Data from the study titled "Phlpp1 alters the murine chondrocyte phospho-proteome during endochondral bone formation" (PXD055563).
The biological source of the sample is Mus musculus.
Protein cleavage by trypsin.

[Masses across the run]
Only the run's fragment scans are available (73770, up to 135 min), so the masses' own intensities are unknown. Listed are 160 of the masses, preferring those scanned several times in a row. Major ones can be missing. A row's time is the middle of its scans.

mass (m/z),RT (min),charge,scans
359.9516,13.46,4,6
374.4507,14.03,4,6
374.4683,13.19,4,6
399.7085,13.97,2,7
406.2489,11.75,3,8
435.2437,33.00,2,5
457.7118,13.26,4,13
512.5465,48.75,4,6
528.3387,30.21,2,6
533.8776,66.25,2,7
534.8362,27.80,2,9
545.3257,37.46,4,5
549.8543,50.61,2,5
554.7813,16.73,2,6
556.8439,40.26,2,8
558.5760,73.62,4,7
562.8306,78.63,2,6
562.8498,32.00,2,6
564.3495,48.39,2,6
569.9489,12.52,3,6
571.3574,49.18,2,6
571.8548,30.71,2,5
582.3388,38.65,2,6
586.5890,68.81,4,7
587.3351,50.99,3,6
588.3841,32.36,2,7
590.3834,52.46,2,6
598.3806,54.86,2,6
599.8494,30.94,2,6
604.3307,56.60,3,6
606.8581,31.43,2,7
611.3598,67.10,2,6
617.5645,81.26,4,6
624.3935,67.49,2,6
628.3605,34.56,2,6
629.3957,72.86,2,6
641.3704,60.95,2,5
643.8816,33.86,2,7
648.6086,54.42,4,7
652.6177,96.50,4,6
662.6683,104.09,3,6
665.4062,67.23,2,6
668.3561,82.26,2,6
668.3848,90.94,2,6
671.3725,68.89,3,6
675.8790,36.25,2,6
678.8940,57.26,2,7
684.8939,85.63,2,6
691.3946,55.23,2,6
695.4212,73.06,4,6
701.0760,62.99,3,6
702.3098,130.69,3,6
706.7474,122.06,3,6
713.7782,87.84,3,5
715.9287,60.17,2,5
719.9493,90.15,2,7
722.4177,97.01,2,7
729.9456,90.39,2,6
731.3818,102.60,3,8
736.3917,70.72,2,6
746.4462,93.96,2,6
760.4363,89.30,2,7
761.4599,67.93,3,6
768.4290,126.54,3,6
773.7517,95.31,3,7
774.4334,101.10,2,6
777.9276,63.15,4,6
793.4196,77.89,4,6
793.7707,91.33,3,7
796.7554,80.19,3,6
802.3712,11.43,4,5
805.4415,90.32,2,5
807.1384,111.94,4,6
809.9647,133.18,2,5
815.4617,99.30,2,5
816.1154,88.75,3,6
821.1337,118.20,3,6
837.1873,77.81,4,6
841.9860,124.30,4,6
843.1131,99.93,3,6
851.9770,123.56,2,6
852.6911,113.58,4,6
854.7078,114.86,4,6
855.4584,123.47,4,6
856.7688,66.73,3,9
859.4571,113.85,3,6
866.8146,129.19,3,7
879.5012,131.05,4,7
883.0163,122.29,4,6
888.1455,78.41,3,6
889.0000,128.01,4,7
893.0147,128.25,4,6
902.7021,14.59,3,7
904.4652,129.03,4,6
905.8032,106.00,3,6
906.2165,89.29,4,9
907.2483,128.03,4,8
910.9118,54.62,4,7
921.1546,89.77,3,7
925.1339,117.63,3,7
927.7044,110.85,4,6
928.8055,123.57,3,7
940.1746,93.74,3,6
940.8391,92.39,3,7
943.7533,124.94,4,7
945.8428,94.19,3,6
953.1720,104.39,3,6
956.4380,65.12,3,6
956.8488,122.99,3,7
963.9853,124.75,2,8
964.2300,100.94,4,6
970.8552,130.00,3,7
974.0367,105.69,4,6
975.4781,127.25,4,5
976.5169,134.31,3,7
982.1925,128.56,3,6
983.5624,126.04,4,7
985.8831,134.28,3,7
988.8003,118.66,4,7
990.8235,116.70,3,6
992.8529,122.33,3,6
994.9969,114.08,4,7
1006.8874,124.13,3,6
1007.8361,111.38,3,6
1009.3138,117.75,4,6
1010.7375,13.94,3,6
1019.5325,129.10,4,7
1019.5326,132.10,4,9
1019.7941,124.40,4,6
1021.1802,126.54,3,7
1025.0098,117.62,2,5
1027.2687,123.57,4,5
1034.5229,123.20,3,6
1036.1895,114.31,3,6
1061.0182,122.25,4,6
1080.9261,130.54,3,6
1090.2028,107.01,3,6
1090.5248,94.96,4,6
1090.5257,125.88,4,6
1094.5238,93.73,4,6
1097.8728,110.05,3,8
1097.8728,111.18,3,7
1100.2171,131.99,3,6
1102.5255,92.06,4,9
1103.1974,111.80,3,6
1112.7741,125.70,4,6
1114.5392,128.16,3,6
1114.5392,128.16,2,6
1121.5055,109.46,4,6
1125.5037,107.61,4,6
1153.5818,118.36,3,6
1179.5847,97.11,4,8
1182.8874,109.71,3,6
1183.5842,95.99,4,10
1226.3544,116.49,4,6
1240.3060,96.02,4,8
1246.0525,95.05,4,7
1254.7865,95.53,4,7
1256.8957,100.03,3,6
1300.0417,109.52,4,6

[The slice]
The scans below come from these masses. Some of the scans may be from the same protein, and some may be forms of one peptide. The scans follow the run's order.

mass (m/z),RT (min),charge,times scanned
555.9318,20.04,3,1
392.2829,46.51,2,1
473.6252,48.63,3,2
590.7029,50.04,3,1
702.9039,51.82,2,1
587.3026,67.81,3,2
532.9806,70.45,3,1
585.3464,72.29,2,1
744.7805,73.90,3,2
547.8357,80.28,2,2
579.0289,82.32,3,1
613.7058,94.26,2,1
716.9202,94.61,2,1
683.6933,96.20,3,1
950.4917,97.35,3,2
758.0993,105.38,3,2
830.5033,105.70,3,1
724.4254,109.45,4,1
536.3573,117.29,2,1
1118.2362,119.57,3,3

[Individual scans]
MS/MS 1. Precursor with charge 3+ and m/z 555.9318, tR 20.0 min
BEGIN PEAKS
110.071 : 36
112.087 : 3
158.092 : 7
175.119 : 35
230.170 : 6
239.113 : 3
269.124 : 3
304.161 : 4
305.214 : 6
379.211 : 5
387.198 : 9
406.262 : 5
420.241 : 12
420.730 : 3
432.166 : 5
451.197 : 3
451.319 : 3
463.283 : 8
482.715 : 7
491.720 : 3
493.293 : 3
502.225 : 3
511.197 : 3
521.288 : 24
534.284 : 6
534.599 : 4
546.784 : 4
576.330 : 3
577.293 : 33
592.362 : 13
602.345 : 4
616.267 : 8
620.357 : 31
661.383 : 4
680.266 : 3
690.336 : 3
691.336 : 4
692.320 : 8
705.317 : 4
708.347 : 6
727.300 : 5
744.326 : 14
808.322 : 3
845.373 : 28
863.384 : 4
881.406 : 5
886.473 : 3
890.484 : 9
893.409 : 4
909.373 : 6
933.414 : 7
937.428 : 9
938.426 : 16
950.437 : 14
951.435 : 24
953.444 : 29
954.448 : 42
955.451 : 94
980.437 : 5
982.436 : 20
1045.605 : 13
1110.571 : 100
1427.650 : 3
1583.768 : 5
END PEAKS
First choice: (tmtpro)-DTVHTQNDM(ox)ER 99%
Marked peaks: {"imm H": 110.071, "imm R-NH3": 112.087, "y1-NH3": 158.092, "y1": 175.119, "y2": 304.161, "whole tag": 305.214, "b4++": 379.211, "y3-CH4SO": 387.198, "b1": 420.241, "b5-H2O++": 420.730, "y3": 451.197, "a2": 493.293, "y4-CH4SO": 502.225, "b2": 521.288, "parent-CH4SO+++": 534.599, "a3": 592.362, "b3-H2O": 602.345, "y5-CH4SO": 616.267, "b3": 620.357, "y5": 680.266, "y6-CH4SO": 744.326, "y6": 808.322, "y7-CH4SO": 845.373, "y7": 909.373, "y8-CH4SO": 982.436}

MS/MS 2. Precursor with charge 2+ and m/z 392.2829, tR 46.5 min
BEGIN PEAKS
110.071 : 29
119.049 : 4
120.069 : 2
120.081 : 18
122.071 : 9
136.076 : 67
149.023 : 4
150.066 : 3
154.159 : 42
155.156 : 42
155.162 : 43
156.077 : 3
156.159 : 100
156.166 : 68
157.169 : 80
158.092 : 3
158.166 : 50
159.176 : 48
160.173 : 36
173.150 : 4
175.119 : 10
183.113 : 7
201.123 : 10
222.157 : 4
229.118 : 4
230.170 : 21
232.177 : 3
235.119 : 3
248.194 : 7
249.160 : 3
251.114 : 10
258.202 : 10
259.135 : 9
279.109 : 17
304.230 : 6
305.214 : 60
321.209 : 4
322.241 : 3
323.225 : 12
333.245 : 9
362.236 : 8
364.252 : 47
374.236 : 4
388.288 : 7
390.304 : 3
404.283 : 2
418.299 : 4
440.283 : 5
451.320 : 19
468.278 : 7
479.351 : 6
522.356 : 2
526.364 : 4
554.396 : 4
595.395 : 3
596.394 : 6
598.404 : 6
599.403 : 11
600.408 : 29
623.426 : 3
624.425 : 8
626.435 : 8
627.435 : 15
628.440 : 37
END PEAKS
First choice: no confident match

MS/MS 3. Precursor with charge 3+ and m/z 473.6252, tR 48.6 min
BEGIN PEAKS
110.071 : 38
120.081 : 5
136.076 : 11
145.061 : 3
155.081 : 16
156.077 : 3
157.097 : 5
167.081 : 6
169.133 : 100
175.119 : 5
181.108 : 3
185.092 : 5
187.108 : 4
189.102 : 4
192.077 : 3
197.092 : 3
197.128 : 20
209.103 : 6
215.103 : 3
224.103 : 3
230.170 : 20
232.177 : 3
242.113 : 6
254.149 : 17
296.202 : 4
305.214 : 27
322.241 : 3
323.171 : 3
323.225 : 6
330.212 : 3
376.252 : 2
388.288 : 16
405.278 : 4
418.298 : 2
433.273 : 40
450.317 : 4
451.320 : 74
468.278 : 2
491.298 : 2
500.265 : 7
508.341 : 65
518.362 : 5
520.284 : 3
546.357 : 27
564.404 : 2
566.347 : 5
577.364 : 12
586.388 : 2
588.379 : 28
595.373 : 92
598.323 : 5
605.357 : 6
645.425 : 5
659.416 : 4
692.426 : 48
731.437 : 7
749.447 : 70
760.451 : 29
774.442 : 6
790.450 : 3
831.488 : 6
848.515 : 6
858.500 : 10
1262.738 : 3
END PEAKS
First choice: (tmtpro)-QLVDAHK(tmtpro) 99%
Marked peaks: {"imm H": 110.071, "whole tag": 305.214, "y3++": 330.212, "a1": 405.278, "b1": 433.273, "y1": 451.320, "a2": 518.362, "b2": 546.357, "y2": 588.379, "b3": 645.425, "y3": 659.416, "b4": 760.451, "y4": 774.442, "b5": 831.488}

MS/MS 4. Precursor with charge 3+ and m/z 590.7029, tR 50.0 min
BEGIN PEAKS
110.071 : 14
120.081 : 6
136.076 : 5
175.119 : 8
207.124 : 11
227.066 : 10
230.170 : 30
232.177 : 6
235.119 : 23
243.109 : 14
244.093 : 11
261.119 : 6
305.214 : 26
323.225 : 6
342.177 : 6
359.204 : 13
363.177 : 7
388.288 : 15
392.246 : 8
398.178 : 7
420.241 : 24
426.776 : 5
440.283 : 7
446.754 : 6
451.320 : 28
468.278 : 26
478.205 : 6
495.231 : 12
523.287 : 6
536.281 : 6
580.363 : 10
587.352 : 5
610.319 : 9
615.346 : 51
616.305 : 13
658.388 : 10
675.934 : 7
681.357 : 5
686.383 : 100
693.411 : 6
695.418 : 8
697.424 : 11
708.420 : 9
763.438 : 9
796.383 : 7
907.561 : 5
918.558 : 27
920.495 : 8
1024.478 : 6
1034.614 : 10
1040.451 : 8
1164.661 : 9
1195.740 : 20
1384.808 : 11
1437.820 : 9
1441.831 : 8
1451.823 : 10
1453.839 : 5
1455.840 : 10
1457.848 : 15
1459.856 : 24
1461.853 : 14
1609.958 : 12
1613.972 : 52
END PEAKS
First choice: (tmtpro)-DK(tmtpro)PLQEK(tmtpro) 90%
Marked peaks: {"whole tag": 305.214, "a1": 392.246, "b1": 420.241, "b2++": 426.776, "y1": 451.320, "y2": 580.363, "y6++": 675.934, "y3": 708.420, "y5": 918.558}

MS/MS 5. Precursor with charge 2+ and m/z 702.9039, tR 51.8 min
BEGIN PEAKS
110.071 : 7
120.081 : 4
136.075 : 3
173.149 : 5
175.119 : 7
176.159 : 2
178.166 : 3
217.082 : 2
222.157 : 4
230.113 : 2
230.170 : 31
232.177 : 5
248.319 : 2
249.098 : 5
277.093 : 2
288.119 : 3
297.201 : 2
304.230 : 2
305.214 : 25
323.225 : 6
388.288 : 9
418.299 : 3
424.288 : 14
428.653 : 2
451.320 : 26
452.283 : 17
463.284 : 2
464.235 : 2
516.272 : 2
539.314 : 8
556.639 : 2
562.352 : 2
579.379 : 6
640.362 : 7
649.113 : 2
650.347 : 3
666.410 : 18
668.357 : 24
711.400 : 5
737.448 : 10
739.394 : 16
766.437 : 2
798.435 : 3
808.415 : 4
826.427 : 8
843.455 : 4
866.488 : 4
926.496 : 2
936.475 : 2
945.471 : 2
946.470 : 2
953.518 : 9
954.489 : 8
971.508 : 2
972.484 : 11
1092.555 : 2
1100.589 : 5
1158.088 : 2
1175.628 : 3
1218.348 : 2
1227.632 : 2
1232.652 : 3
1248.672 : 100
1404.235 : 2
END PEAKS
First choice: (tmtpro)-FSEASQK(tmtpro) 99%
Marked peaks: {"imm F": 120.081, "internal SEA": 288.119, "whole tag": 305.214, "a1": 424.288, "y1": 451.320, "b1": 452.283, "b2": 539.314, "y2-NH3": 562.352, "y2": 579.379, "a3": 640.362, "b3-H2O": 650.347, "y3": 666.410, "b3": 668.357, "a4": 711.400, "y4": 737.448, "b4": 739.394, "a5": 798.435, "b5-H2O": 808.415, "b5": 826.427, "y5": 866.488, "a6": 926.496, "b6-H2O": 936.475, "y6": 953.518, "b6": 954.489}

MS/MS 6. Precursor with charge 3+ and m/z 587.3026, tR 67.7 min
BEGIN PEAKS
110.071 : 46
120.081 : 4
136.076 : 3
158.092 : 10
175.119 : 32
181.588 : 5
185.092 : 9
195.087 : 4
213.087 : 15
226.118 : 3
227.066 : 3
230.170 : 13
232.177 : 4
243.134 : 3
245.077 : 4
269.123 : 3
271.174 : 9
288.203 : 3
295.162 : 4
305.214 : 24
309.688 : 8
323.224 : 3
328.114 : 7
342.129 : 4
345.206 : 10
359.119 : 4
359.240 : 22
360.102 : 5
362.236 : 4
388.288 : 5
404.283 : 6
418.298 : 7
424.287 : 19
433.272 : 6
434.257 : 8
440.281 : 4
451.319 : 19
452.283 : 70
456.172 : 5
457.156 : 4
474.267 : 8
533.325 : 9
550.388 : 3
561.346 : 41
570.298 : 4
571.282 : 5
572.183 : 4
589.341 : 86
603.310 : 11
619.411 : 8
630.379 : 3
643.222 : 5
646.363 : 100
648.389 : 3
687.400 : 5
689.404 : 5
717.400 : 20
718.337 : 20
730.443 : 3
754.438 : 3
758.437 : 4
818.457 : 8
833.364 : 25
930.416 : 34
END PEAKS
First choice: (tmtpro)-FHGALPDDEDALR 99%
Marked peaks: {"imm H": 110.071, "imm F": 120.081, "y1-NH3": 158.092, "y1": 175.119, "internal PD-CO": 185.092, "internal HG": 195.087, "internal PD": 213.087, "internal DE-H2O": 227.066, "internal DE": 245.077, "y2-NH3": 271.174, "y2": 288.203, "whole tag": 305.214, "internal PDD": 328.114, "y3": 359.240, "internal DDE": 360.102, "a1": 424.287, "b1": 452.283, "internal PDDE": 457.156, "y4": 474.267, "a2": 561.346, "b8-H2O++": 570.298, "internal PDDED": 572.183, "b2": 589.341, "y5": 603.310, "internal PDDEDA": 643.222, "b3": 646.363, "a4": 689.404, "b4": 717.400, "y6": 718.337, "y7": 833.364, "y8": 930.416}

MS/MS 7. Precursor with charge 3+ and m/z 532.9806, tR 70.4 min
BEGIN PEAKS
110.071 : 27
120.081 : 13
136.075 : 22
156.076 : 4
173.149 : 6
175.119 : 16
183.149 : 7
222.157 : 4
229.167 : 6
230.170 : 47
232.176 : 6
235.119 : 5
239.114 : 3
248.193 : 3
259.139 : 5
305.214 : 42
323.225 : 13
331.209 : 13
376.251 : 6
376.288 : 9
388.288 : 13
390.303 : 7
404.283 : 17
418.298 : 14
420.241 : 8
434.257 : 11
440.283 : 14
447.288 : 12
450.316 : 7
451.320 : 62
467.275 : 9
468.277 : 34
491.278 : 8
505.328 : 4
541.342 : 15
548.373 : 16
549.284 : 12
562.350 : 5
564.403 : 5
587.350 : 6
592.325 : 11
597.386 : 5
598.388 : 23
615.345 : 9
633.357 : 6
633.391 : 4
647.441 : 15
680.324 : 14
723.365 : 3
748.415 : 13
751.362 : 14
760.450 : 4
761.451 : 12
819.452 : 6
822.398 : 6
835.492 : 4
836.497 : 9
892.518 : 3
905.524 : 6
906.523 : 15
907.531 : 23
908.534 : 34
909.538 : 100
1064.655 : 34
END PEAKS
First choice: (tmtpro)-AAVSDAMVPK(tmtpro) 99%
Marked peaks: {"whole tag": 305.214, "b1": 376.251, "b2": 447.288, "y1": 451.320, "y2": 548.373, "b4": 633.391, "y3": 647.441, "b5": 748.415, "y4-NH3": 761.451, "b6": 819.452}

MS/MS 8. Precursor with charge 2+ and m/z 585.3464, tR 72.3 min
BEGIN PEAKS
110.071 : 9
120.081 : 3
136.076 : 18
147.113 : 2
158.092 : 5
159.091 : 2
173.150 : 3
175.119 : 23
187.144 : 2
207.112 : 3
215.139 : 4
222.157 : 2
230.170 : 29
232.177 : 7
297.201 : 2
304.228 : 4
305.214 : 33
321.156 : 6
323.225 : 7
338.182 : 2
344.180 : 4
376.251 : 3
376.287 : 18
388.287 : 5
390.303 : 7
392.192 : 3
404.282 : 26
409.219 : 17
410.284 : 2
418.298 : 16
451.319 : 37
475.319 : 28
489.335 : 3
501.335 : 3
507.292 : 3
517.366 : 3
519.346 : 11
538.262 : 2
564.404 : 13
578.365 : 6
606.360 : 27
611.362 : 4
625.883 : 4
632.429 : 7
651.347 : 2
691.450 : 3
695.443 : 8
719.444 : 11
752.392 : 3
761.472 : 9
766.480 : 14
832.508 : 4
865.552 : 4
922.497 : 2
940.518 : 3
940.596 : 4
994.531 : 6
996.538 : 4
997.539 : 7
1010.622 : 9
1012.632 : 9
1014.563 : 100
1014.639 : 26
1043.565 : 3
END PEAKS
First choice: (tmtpro)-LTIEAYR 99%
Marked peaks: {"imm Y": 136.076, "y1-NH3": 158.092, "y1": 175.119, "whole tag": 305.214, "y2-NH3": 321.156, "y2": 338.182, "internal TIE": 344.180, "a1": 390.303, "y3-NH3": 392.192, "y3": 409.219, "b1": 418.298, "b2-H2O": 501.335, "b2": 519.346, "y4": 538.262, "b3": 632.429, "y5": 651.347, "y6": 752.392, "b4": 761.472, "b5": 832.508}

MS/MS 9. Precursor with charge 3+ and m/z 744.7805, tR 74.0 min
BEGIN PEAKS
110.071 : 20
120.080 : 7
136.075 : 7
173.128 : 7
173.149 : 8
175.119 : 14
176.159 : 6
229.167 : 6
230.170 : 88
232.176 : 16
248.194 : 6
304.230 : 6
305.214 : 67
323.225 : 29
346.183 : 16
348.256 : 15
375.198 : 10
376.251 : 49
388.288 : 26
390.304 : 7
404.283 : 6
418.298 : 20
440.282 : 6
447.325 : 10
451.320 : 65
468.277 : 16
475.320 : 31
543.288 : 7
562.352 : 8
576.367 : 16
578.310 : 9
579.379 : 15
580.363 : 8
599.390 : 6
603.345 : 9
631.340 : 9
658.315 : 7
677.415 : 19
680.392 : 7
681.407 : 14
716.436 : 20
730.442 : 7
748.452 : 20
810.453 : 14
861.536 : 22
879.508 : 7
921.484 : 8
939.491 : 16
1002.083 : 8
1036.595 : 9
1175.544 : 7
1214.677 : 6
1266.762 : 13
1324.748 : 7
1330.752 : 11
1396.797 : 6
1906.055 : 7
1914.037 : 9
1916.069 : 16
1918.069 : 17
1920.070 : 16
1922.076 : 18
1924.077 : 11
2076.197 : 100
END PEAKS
First choice: (tmtpro)-AVTTALK(tmtpro)EETEK(tmtpro) 99%
Marked peaks: {"whole tag": 305.214, "a1": 348.256, "b1": 376.251, "a2": 447.325, "y1": 451.320, "b2": 475.320, "y2-H2O": 562.352, "b3": 576.367, "y2": 580.363, "b4": 677.415, "y3": 681.407, "b5-H2O": 730.442, "b5": 748.452, "y4": 810.453, "b6": 861.536, "y10++": 879.508, "y5-H2O": 921.484, "y5": 939.491}

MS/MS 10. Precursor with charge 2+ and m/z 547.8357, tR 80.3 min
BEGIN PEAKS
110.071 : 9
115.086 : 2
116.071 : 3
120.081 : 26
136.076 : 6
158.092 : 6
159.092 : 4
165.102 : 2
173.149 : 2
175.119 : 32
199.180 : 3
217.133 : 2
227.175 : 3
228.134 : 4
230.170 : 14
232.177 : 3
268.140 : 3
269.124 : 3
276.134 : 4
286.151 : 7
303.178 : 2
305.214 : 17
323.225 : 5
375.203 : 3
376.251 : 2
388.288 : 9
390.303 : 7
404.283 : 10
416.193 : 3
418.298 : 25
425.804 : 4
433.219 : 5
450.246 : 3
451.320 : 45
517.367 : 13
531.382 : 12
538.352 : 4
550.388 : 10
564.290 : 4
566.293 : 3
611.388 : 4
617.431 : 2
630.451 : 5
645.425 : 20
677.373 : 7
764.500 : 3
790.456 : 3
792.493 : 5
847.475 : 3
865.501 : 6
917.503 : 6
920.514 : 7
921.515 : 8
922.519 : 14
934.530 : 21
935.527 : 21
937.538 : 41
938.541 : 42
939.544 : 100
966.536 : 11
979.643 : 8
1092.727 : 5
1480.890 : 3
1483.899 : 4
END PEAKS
First choice: (tmtpro)-ILNGAFR 85%
Marked peaks: {"imm F": 120.081, "y1-NH3": 158.092, "y1": 175.119, "internal GAF": 276.134, "whole tag": 305.214, "a1": 390.303, "b1": 418.298, "y4-NH3": 433.219, "y4": 450.246, "b2": 531.382, "y5": 564.290, "a3": 617.431, "b3": 645.425, "y6": 677.373}

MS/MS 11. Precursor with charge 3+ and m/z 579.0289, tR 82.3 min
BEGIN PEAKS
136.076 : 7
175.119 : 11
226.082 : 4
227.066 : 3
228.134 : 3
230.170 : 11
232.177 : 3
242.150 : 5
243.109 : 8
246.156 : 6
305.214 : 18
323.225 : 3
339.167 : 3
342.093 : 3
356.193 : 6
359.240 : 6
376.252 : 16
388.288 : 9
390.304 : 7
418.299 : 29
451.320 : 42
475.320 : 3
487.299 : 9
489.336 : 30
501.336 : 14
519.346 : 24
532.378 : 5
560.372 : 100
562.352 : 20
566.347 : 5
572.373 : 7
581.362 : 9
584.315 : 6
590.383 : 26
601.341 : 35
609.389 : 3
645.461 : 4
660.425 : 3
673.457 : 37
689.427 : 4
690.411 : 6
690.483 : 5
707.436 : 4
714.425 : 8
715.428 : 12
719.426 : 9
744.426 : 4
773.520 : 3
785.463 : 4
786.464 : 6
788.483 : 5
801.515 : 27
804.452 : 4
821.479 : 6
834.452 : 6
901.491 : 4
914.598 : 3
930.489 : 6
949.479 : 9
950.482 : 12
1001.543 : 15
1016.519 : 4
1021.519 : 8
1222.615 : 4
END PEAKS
First choice: (tmtpro)-ALALQLNQQK(tmtpro) 99%
Marked peaks: {"internal LN": 228.134, "internal LQ": 242.150, "internal NQ": 243.109, "whole tag": 305.214, "internal QLN": 356.193, "b1": 376.252, "y1": 451.320, "b2": 489.336, "a3": 532.378, "b3": 560.372, "y2-NH3": 562.352, "a4": 645.461, "b4": 673.457, "y3-H2O": 689.427, "y3-NH3": 690.411, "y3": 707.436, "a5": 773.520, "b5": 801.515, "y4-NH3": 804.452, "y4": 821.479, "b6": 914.598}
Likely also present: (tmtpro)-LTAEDDALNQIAR/3 at m/z 578.65, with y1 175.119, y2 246.156, y3 359.240, y4 487.299, b2 519.346, b3 590.383, y5 601.341, y6 714.425, b4 719.426, y7 785.463, b5 834.452, b6 949.479

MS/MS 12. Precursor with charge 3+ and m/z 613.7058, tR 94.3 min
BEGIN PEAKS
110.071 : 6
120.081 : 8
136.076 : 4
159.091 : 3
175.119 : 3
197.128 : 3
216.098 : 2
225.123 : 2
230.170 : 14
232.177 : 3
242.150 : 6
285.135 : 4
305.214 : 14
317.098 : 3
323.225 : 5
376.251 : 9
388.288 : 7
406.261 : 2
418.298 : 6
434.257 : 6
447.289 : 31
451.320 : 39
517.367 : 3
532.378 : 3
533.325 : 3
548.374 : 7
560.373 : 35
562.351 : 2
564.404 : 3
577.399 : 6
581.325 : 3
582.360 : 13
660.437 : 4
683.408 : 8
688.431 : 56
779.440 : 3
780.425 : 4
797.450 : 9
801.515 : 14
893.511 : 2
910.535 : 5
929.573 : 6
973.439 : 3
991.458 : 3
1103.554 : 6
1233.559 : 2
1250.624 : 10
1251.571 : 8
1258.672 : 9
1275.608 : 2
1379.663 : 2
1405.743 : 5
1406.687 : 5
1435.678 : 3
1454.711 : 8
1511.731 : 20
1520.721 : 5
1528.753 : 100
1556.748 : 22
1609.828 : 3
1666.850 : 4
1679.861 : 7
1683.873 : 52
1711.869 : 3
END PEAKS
First choice: (tmtpro)-AALQLQLNTMK(tmtpro) 99%
Marked peaks: {"whole tag": 305.214, "b1": 376.251, "b2": 447.289, "y1": 451.320, "a3": 532.378, "b3": 560.373, "y2": 582.360, "a4": 660.437, "y3": 683.408, "b4": 688.431, "y4-H2O": 779.440, "y4-NH3": 780.425, "y4": 797.450, "b5": 801.515, "y5-NH3": 893.511, "y5": 910.535, "b6": 929.573}

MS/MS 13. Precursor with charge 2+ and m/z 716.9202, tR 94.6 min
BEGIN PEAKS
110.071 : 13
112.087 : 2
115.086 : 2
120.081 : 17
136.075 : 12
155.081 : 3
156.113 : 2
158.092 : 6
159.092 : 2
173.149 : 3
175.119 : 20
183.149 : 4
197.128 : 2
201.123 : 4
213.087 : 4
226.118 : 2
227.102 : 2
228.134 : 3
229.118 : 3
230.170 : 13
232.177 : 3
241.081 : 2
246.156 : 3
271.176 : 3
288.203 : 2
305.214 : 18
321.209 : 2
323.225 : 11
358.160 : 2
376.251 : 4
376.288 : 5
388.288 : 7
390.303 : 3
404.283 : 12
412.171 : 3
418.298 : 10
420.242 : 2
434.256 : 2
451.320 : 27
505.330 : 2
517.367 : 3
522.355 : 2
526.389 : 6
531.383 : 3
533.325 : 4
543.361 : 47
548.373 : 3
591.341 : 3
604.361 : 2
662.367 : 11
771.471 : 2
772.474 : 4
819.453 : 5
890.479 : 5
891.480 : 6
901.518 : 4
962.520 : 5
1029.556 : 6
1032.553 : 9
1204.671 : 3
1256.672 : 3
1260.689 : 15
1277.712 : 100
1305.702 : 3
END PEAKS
First choice: (tmtpro)-VEEIDAAILR 99%
Marked peaks: {"imm R-NH3": 112.087, "y1-NH3": 158.092, "y1": 175.119, "y2-NH3": 271.176, "y2": 288.203, "whole tag": 305.214, "internal EID": 358.160, "a1": 376.288, "b1": 404.283, "a2": 505.330, "b2": 533.325, "y5": 543.361, "b3": 662.367, "y7": 771.471, "b5": 890.479, "y9": 1029.556, "b7": 1032.553}

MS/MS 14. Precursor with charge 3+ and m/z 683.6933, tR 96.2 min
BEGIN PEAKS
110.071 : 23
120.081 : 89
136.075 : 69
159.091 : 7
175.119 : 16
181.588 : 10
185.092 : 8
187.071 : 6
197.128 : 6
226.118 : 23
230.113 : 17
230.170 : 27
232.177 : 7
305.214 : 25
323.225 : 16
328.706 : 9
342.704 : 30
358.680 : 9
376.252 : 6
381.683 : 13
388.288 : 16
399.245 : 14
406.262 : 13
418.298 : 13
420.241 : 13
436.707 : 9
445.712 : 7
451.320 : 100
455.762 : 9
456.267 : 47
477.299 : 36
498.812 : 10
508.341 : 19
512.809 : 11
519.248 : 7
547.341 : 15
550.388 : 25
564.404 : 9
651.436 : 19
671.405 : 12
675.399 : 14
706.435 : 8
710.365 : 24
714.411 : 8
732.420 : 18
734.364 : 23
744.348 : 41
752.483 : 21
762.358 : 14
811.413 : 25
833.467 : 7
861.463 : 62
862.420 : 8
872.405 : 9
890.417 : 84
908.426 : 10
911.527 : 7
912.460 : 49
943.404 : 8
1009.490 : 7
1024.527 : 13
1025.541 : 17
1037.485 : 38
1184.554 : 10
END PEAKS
First choice: (tmtpro)-TAPTGEYLTTGSFMIR 99%
Marked peaks: {"imm F": 120.081, "imm Y": 136.075, "y1": 175.119, "whole tag": 305.214, "b1": 406.262, "b2": 477.299, "b4": 675.399, "y6": 710.365, "b5-H2O": 714.411, "b5": 732.420, "y7": 811.413, "a6": 833.467, "b6": 861.463, "y8": 912.460, "b7": 1024.527, "y9": 1025.541}

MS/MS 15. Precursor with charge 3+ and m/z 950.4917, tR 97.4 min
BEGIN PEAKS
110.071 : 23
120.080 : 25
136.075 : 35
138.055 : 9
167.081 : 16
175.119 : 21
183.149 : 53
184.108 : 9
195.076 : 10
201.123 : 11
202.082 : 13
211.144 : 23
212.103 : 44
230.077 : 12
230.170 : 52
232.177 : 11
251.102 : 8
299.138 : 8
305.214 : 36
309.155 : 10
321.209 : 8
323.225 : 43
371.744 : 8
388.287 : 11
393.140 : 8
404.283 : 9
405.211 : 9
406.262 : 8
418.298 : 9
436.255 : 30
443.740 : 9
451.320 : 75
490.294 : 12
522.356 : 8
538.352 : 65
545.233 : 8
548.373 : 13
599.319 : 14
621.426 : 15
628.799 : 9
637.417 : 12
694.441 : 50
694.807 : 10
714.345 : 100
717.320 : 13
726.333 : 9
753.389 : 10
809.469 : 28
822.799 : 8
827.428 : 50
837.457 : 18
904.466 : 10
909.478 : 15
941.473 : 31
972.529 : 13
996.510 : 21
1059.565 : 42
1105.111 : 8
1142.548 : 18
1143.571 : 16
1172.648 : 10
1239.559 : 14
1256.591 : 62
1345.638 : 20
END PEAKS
First choice: (tmtpro)-MYDLNSNNPNPIISYDGVSK(tmtpro) 99%
Marked peaks: {"imm Y": 136.075, "internal PI-CO": 183.149, "internal NP-CO": 184.108, "internal IS": 201.123, "internal NS": 202.082, "internal PI": 211.144, "internal NP": 212.103, "internal SY": 251.102, "whole tag": 305.214, "internal PNP": 309.155, "b1": 436.255, "y1": 451.320, "y2": 538.352, "b2": 599.319, "y3": 637.417, "y4": 694.441, "b3": 714.345, "y5": 809.469, "b4": 827.428, "b5": 941.473, "y6": 972.529, "y7": 1059.565, "b7": 1142.548, "y8": 1172.648, "b8-NH3": 1239.559, "b8": 1256.591}

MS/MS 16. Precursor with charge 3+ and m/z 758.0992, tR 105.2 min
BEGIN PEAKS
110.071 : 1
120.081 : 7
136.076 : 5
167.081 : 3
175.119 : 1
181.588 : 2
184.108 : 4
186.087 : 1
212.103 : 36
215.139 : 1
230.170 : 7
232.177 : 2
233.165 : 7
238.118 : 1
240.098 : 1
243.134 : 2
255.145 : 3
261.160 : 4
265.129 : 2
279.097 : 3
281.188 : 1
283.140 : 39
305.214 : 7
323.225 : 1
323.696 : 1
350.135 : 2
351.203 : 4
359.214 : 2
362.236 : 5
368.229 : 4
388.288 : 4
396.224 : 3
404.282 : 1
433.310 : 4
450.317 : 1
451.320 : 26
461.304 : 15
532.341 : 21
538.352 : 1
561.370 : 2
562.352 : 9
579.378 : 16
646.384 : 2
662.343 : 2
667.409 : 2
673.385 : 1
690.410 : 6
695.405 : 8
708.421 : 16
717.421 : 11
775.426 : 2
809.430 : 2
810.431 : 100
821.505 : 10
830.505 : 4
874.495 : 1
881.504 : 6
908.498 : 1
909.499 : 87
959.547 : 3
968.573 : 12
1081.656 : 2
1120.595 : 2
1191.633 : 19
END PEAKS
First choice: (tmtpro)-GVAYDVPNAIFLEQK(tmtpro) 99%
Marked peaks: {"imm F": 120.081, "imm Y": 136.076, "internal PN-CO": 184.108, "internal NA": 186.087, "internal PN": 212.103, "internal LE-CO": 215.139, "internal IF-CO": 233.165, "internal LE": 243.134, "internal IF": 261.160, "internal YD": 279.097, "internal PNA": 283.140, "whole tag": 305.214, "internal AYD": 350.135, "b1": 362.236, "internal PNAI": 396.224, "a2": 433.310, "y1": 451.320, "b2": 461.304, "b3": 532.341, "y2-H2O": 561.370, "y2-NH3": 562.352, "y2": 579.378, "a4": 667.409, "y3-H2O": 690.410, "b4": 695.405, "y3": 708.421, "b5": 810.431, "y4": 821.505, "a6": 881.504, "b6": 909.499, "y5": 968.573, "y6": 1081.656, "b8": 1120.595, "b9": 1191.633}

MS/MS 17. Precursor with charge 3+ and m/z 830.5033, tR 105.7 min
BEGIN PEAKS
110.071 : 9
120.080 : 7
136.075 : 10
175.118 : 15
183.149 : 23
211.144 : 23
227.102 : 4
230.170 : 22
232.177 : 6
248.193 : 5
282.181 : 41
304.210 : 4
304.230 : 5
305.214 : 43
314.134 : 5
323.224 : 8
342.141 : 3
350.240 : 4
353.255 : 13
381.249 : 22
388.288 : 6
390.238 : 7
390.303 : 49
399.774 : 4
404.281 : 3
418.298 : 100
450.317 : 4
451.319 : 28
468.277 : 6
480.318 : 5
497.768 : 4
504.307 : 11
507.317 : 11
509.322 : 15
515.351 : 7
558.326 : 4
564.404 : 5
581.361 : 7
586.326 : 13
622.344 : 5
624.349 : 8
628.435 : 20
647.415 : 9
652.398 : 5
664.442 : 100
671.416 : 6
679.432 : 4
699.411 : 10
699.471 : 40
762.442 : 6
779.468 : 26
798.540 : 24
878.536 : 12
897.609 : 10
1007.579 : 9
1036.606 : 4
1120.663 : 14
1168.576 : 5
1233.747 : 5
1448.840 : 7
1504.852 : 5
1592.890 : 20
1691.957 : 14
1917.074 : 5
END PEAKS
First choice: (tmtpro)-LPLAVVGSNTIIEVN(deam)GK(tmtpro)R 99%
Marked peaks: {"y1": 175.118, "internal PL-CO": 183.149, "internal PL": 211.144, "internal PLA": 282.181, "y2++": 304.210, "whole tag": 305.214, "internal PLAV": 381.249, "y4++": 390.238, "a1": 390.303, "b1": 418.298, "internal PLAVV": 480.318, "b2": 515.351, "b3": 628.435, "y3-NH3": 647.415, "y3": 664.442, "b4": 699.471, "y4-NH3": 762.442, "y4": 779.468, "b5": 798.540, "y5": 878.536, "b6": 897.609, "y6": 1007.579, "y17++": 1036.606, "y7": 1120.663, "y8": 1233.747, "y10": 1448.840, "y12": 1592.890, "y13": 1691.957}

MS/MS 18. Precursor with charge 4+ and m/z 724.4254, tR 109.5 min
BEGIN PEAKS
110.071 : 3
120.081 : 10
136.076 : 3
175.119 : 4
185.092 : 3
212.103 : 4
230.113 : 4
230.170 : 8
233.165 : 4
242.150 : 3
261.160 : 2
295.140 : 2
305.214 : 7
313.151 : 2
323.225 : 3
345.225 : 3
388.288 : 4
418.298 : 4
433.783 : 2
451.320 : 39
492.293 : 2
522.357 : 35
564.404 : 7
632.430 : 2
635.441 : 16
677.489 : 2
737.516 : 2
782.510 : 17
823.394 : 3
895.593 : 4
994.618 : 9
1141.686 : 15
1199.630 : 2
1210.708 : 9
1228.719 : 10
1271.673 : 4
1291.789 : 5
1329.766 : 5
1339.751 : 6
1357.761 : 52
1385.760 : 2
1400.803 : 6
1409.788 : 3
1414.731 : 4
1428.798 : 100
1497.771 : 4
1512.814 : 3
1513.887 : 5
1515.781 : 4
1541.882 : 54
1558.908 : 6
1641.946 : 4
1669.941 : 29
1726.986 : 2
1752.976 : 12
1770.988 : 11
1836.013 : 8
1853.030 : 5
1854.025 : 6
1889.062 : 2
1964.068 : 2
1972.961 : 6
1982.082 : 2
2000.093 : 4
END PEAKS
First choice: (tmtpro)-K(tmtpro)EQFSEALQTTQIFLAK(tmtpro) 99%
Marked peaks: {"imm F": 120.081, "internal QT-H2O": 212.103, "internal QT": 230.113, "internal IF-CO": 233.165, "internal LQ": 242.150, "internal IF": 261.160, "whole tag": 305.214, "b2++": 433.783, "y1": 451.320, "y2": 522.357, "y3": 635.441, "b1": 737.516, "y4": 782.510, "y5": 895.593, "b3": 994.618, "b4": 1141.686, "b5-H2O": 1210.708, "b5": 1228.719, "a6": 1329.766, "b6-H2O": 1339.751, "b6": 1357.761, "a7": 1400.803, "b7": 1428.798, "a8": 1513.887, "b8": 1541.882, "a9": 1641.946, "b9": 1669.941, "b10-H2O": 1752.976, "b10": 1770.988, "b11-H2O": 1854.025, "b12-H2O": 1982.082, "b12": 2000.093}

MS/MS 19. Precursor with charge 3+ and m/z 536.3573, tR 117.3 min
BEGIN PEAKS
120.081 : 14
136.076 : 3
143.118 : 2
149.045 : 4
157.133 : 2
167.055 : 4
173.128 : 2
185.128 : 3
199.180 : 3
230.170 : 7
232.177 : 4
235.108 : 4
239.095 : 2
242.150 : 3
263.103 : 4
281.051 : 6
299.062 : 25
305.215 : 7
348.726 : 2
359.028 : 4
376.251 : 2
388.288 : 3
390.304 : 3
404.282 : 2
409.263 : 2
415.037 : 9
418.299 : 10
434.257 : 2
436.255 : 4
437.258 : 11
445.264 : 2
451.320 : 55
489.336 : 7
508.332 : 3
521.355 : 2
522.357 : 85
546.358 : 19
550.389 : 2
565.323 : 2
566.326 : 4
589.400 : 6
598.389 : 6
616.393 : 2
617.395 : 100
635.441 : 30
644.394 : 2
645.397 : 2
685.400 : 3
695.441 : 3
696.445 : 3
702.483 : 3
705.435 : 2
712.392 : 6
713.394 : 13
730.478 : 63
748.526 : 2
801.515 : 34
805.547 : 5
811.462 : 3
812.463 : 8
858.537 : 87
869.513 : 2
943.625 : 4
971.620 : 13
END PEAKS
First choice: (tmtpro)-LAGALAGLIAK(tmtpro) picked at isotope +1 99%
Marked peaks: {"internal AL-CO": 157.133, "internal AL": 185.128, "internal GAL": 242.150, "whole tag": 305.215, "a1": 390.304, "b1": 418.299, "y1": 451.320, "b2": 489.336, "y2": 522.357, "b3": 546.358, "a4": 589.400, "b4": 617.395, "y3": 635.441, "a5": 702.483, "b5": 730.478, "y4": 748.526, "b6": 801.515, "y5": 805.547, "b7": 858.537, "a8": 943.625, "b8": 971.620}

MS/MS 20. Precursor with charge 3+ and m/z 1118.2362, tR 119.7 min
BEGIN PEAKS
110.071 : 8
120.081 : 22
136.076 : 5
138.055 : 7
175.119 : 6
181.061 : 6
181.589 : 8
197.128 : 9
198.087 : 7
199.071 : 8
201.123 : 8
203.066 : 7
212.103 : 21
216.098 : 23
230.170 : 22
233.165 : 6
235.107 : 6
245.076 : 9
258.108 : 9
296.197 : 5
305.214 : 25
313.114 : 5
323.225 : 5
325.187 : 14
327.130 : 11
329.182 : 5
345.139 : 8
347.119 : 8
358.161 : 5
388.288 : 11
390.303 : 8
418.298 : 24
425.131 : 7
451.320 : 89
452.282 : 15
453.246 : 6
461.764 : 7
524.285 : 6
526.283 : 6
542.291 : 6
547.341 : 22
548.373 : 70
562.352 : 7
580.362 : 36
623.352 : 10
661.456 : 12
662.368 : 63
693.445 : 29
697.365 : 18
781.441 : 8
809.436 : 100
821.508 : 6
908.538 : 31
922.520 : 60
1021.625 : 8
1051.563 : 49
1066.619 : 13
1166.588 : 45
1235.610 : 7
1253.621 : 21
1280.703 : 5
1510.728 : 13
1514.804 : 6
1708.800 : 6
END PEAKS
First choice: (tmtpro)-LEDFLEDSQESQIFSGSDISQLEK(tmtpro) 99%
Marked peaks: {"imm F": 120.081, "internal SQ-H2O": 198.087, "internal IS": 201.123, "internal DS": 203.066, "internal SQ": 216.098, "internal FS": 235.107, "internal ED": 245.076, "internal QE": 258.108, "whole tag": 305.214, "internal SQE-H2O": 327.130, "internal SQI": 329.182, "internal SQE": 345.139, "internal SGSD": 347.119, "internal LED": 358.161, "a1": 390.303, "b1": 418.298, "y1": 451.320, "b2": 547.341, "y2-H2O": 562.352, "y2": 580.362, "b3": 662.368, "y3": 693.445, "a4": 781.441, "b4": 809.436, "y4": 821.508, "y5": 908.538, "b5": 922.520, "y6": 1021.625, "b6": 1051.563, "b7": 1166.588, "b8-H2O": 1235.610, "b8": 1253.621, "y9": 1280.703, "b10": 1510.728, "y11": 1514.804, "b12-NH3": 1708.800}

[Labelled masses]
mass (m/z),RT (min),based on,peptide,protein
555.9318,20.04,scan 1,(tmtpro)-DTVHTQNDM(ox)ER,Phf2
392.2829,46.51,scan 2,unlabelled,-
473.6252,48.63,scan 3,(tmtpro)-QLVDAHK(tmtpro),Rai14
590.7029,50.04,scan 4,(tmtpro)-DK(tmtpro)PLQEK(tmtpro),Cyp51a1
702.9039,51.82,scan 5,(tmtpro)-FSEASQK(tmtpro),Dst
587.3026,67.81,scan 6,(tmtpro)-FHGALPDDEDALR,Dst
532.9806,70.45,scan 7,(tmtpro)-AAVSDAMVPK(tmtpro),Rai14
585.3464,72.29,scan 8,(tmtpro)-LTIEAYR,Dst
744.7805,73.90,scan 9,(tmtpro)-AVTTALK(tmtpro)EETEK(tmtpro),Dst
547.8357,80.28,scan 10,(tmtpro)-ILNGAFR,Phf2
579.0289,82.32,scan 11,(tmtpro)-ALALQLNQQK(tmtpro),Dst
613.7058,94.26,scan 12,(tmtpro)-AALQLQLNTMK(tmtpro),Dst
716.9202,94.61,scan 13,(tmtpro)-VEEIDAAILR,Dst
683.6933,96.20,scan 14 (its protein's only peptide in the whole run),(tmtpro)-TAPTGEYLTTGSFMIR,Nemf (rests on one peptide)
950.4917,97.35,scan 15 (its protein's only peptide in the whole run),(tmtpro)-MYDLNSNNPNPIISYDGVSK(tmtpro),Mlst8 (rests on one peptide)
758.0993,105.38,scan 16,(tmtpro)-GVAYDVPNAIFLEQK(tmtpro),Cyp51a1
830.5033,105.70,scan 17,(tmtpro)-LPLAVVGSNTIIEVN(deam)GK(tmtpro)R,Septin7
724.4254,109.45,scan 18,(tmtpro)-K(tmtpro)EQFSEALQTTQIFLAK(tmtpro),Dst
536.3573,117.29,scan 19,(tmtpro)-LAGALAGLIAK(tmtpro) picked at isotope +1,Dst
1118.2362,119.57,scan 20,(tmtpro)-LEDFLEDSQESQIFSGSDISQLEK(tmtpro),Dst

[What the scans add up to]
- Scans 1 and 10: 2 peptides of Lysine-specific demethylase PHF2 (Phf2, Q9WTU0). These scans cover residues 401-407 and 575-585 of its 1096 residues.
- Scans 3 and 7: 2 peptides of Ankycorbin (Rai14, Q9EP71). These scans cover residues 717-723 and 776-785 of its 979 residues.
- Scans 4 and 16: 2 peptides of Lanosterol 14-alpha demethylase (Cyp51a1, Q8K0C4). These scans cover residues 142-156 and 330-336 of its 503 residues.
- Scans 5, 6, 8, 9, 11, 12, 13, 18, 19 and 20: 10 peptides of Dystonin (Dst, Q91ZU6). These scans cover residues 774-780, 1015-1038, 1325-1334, 1484-1500, 3680-3691, 4178-4184, 4854-4864, 5642-5651, 6769-6781 and 6848-6858 of its 7393 residues.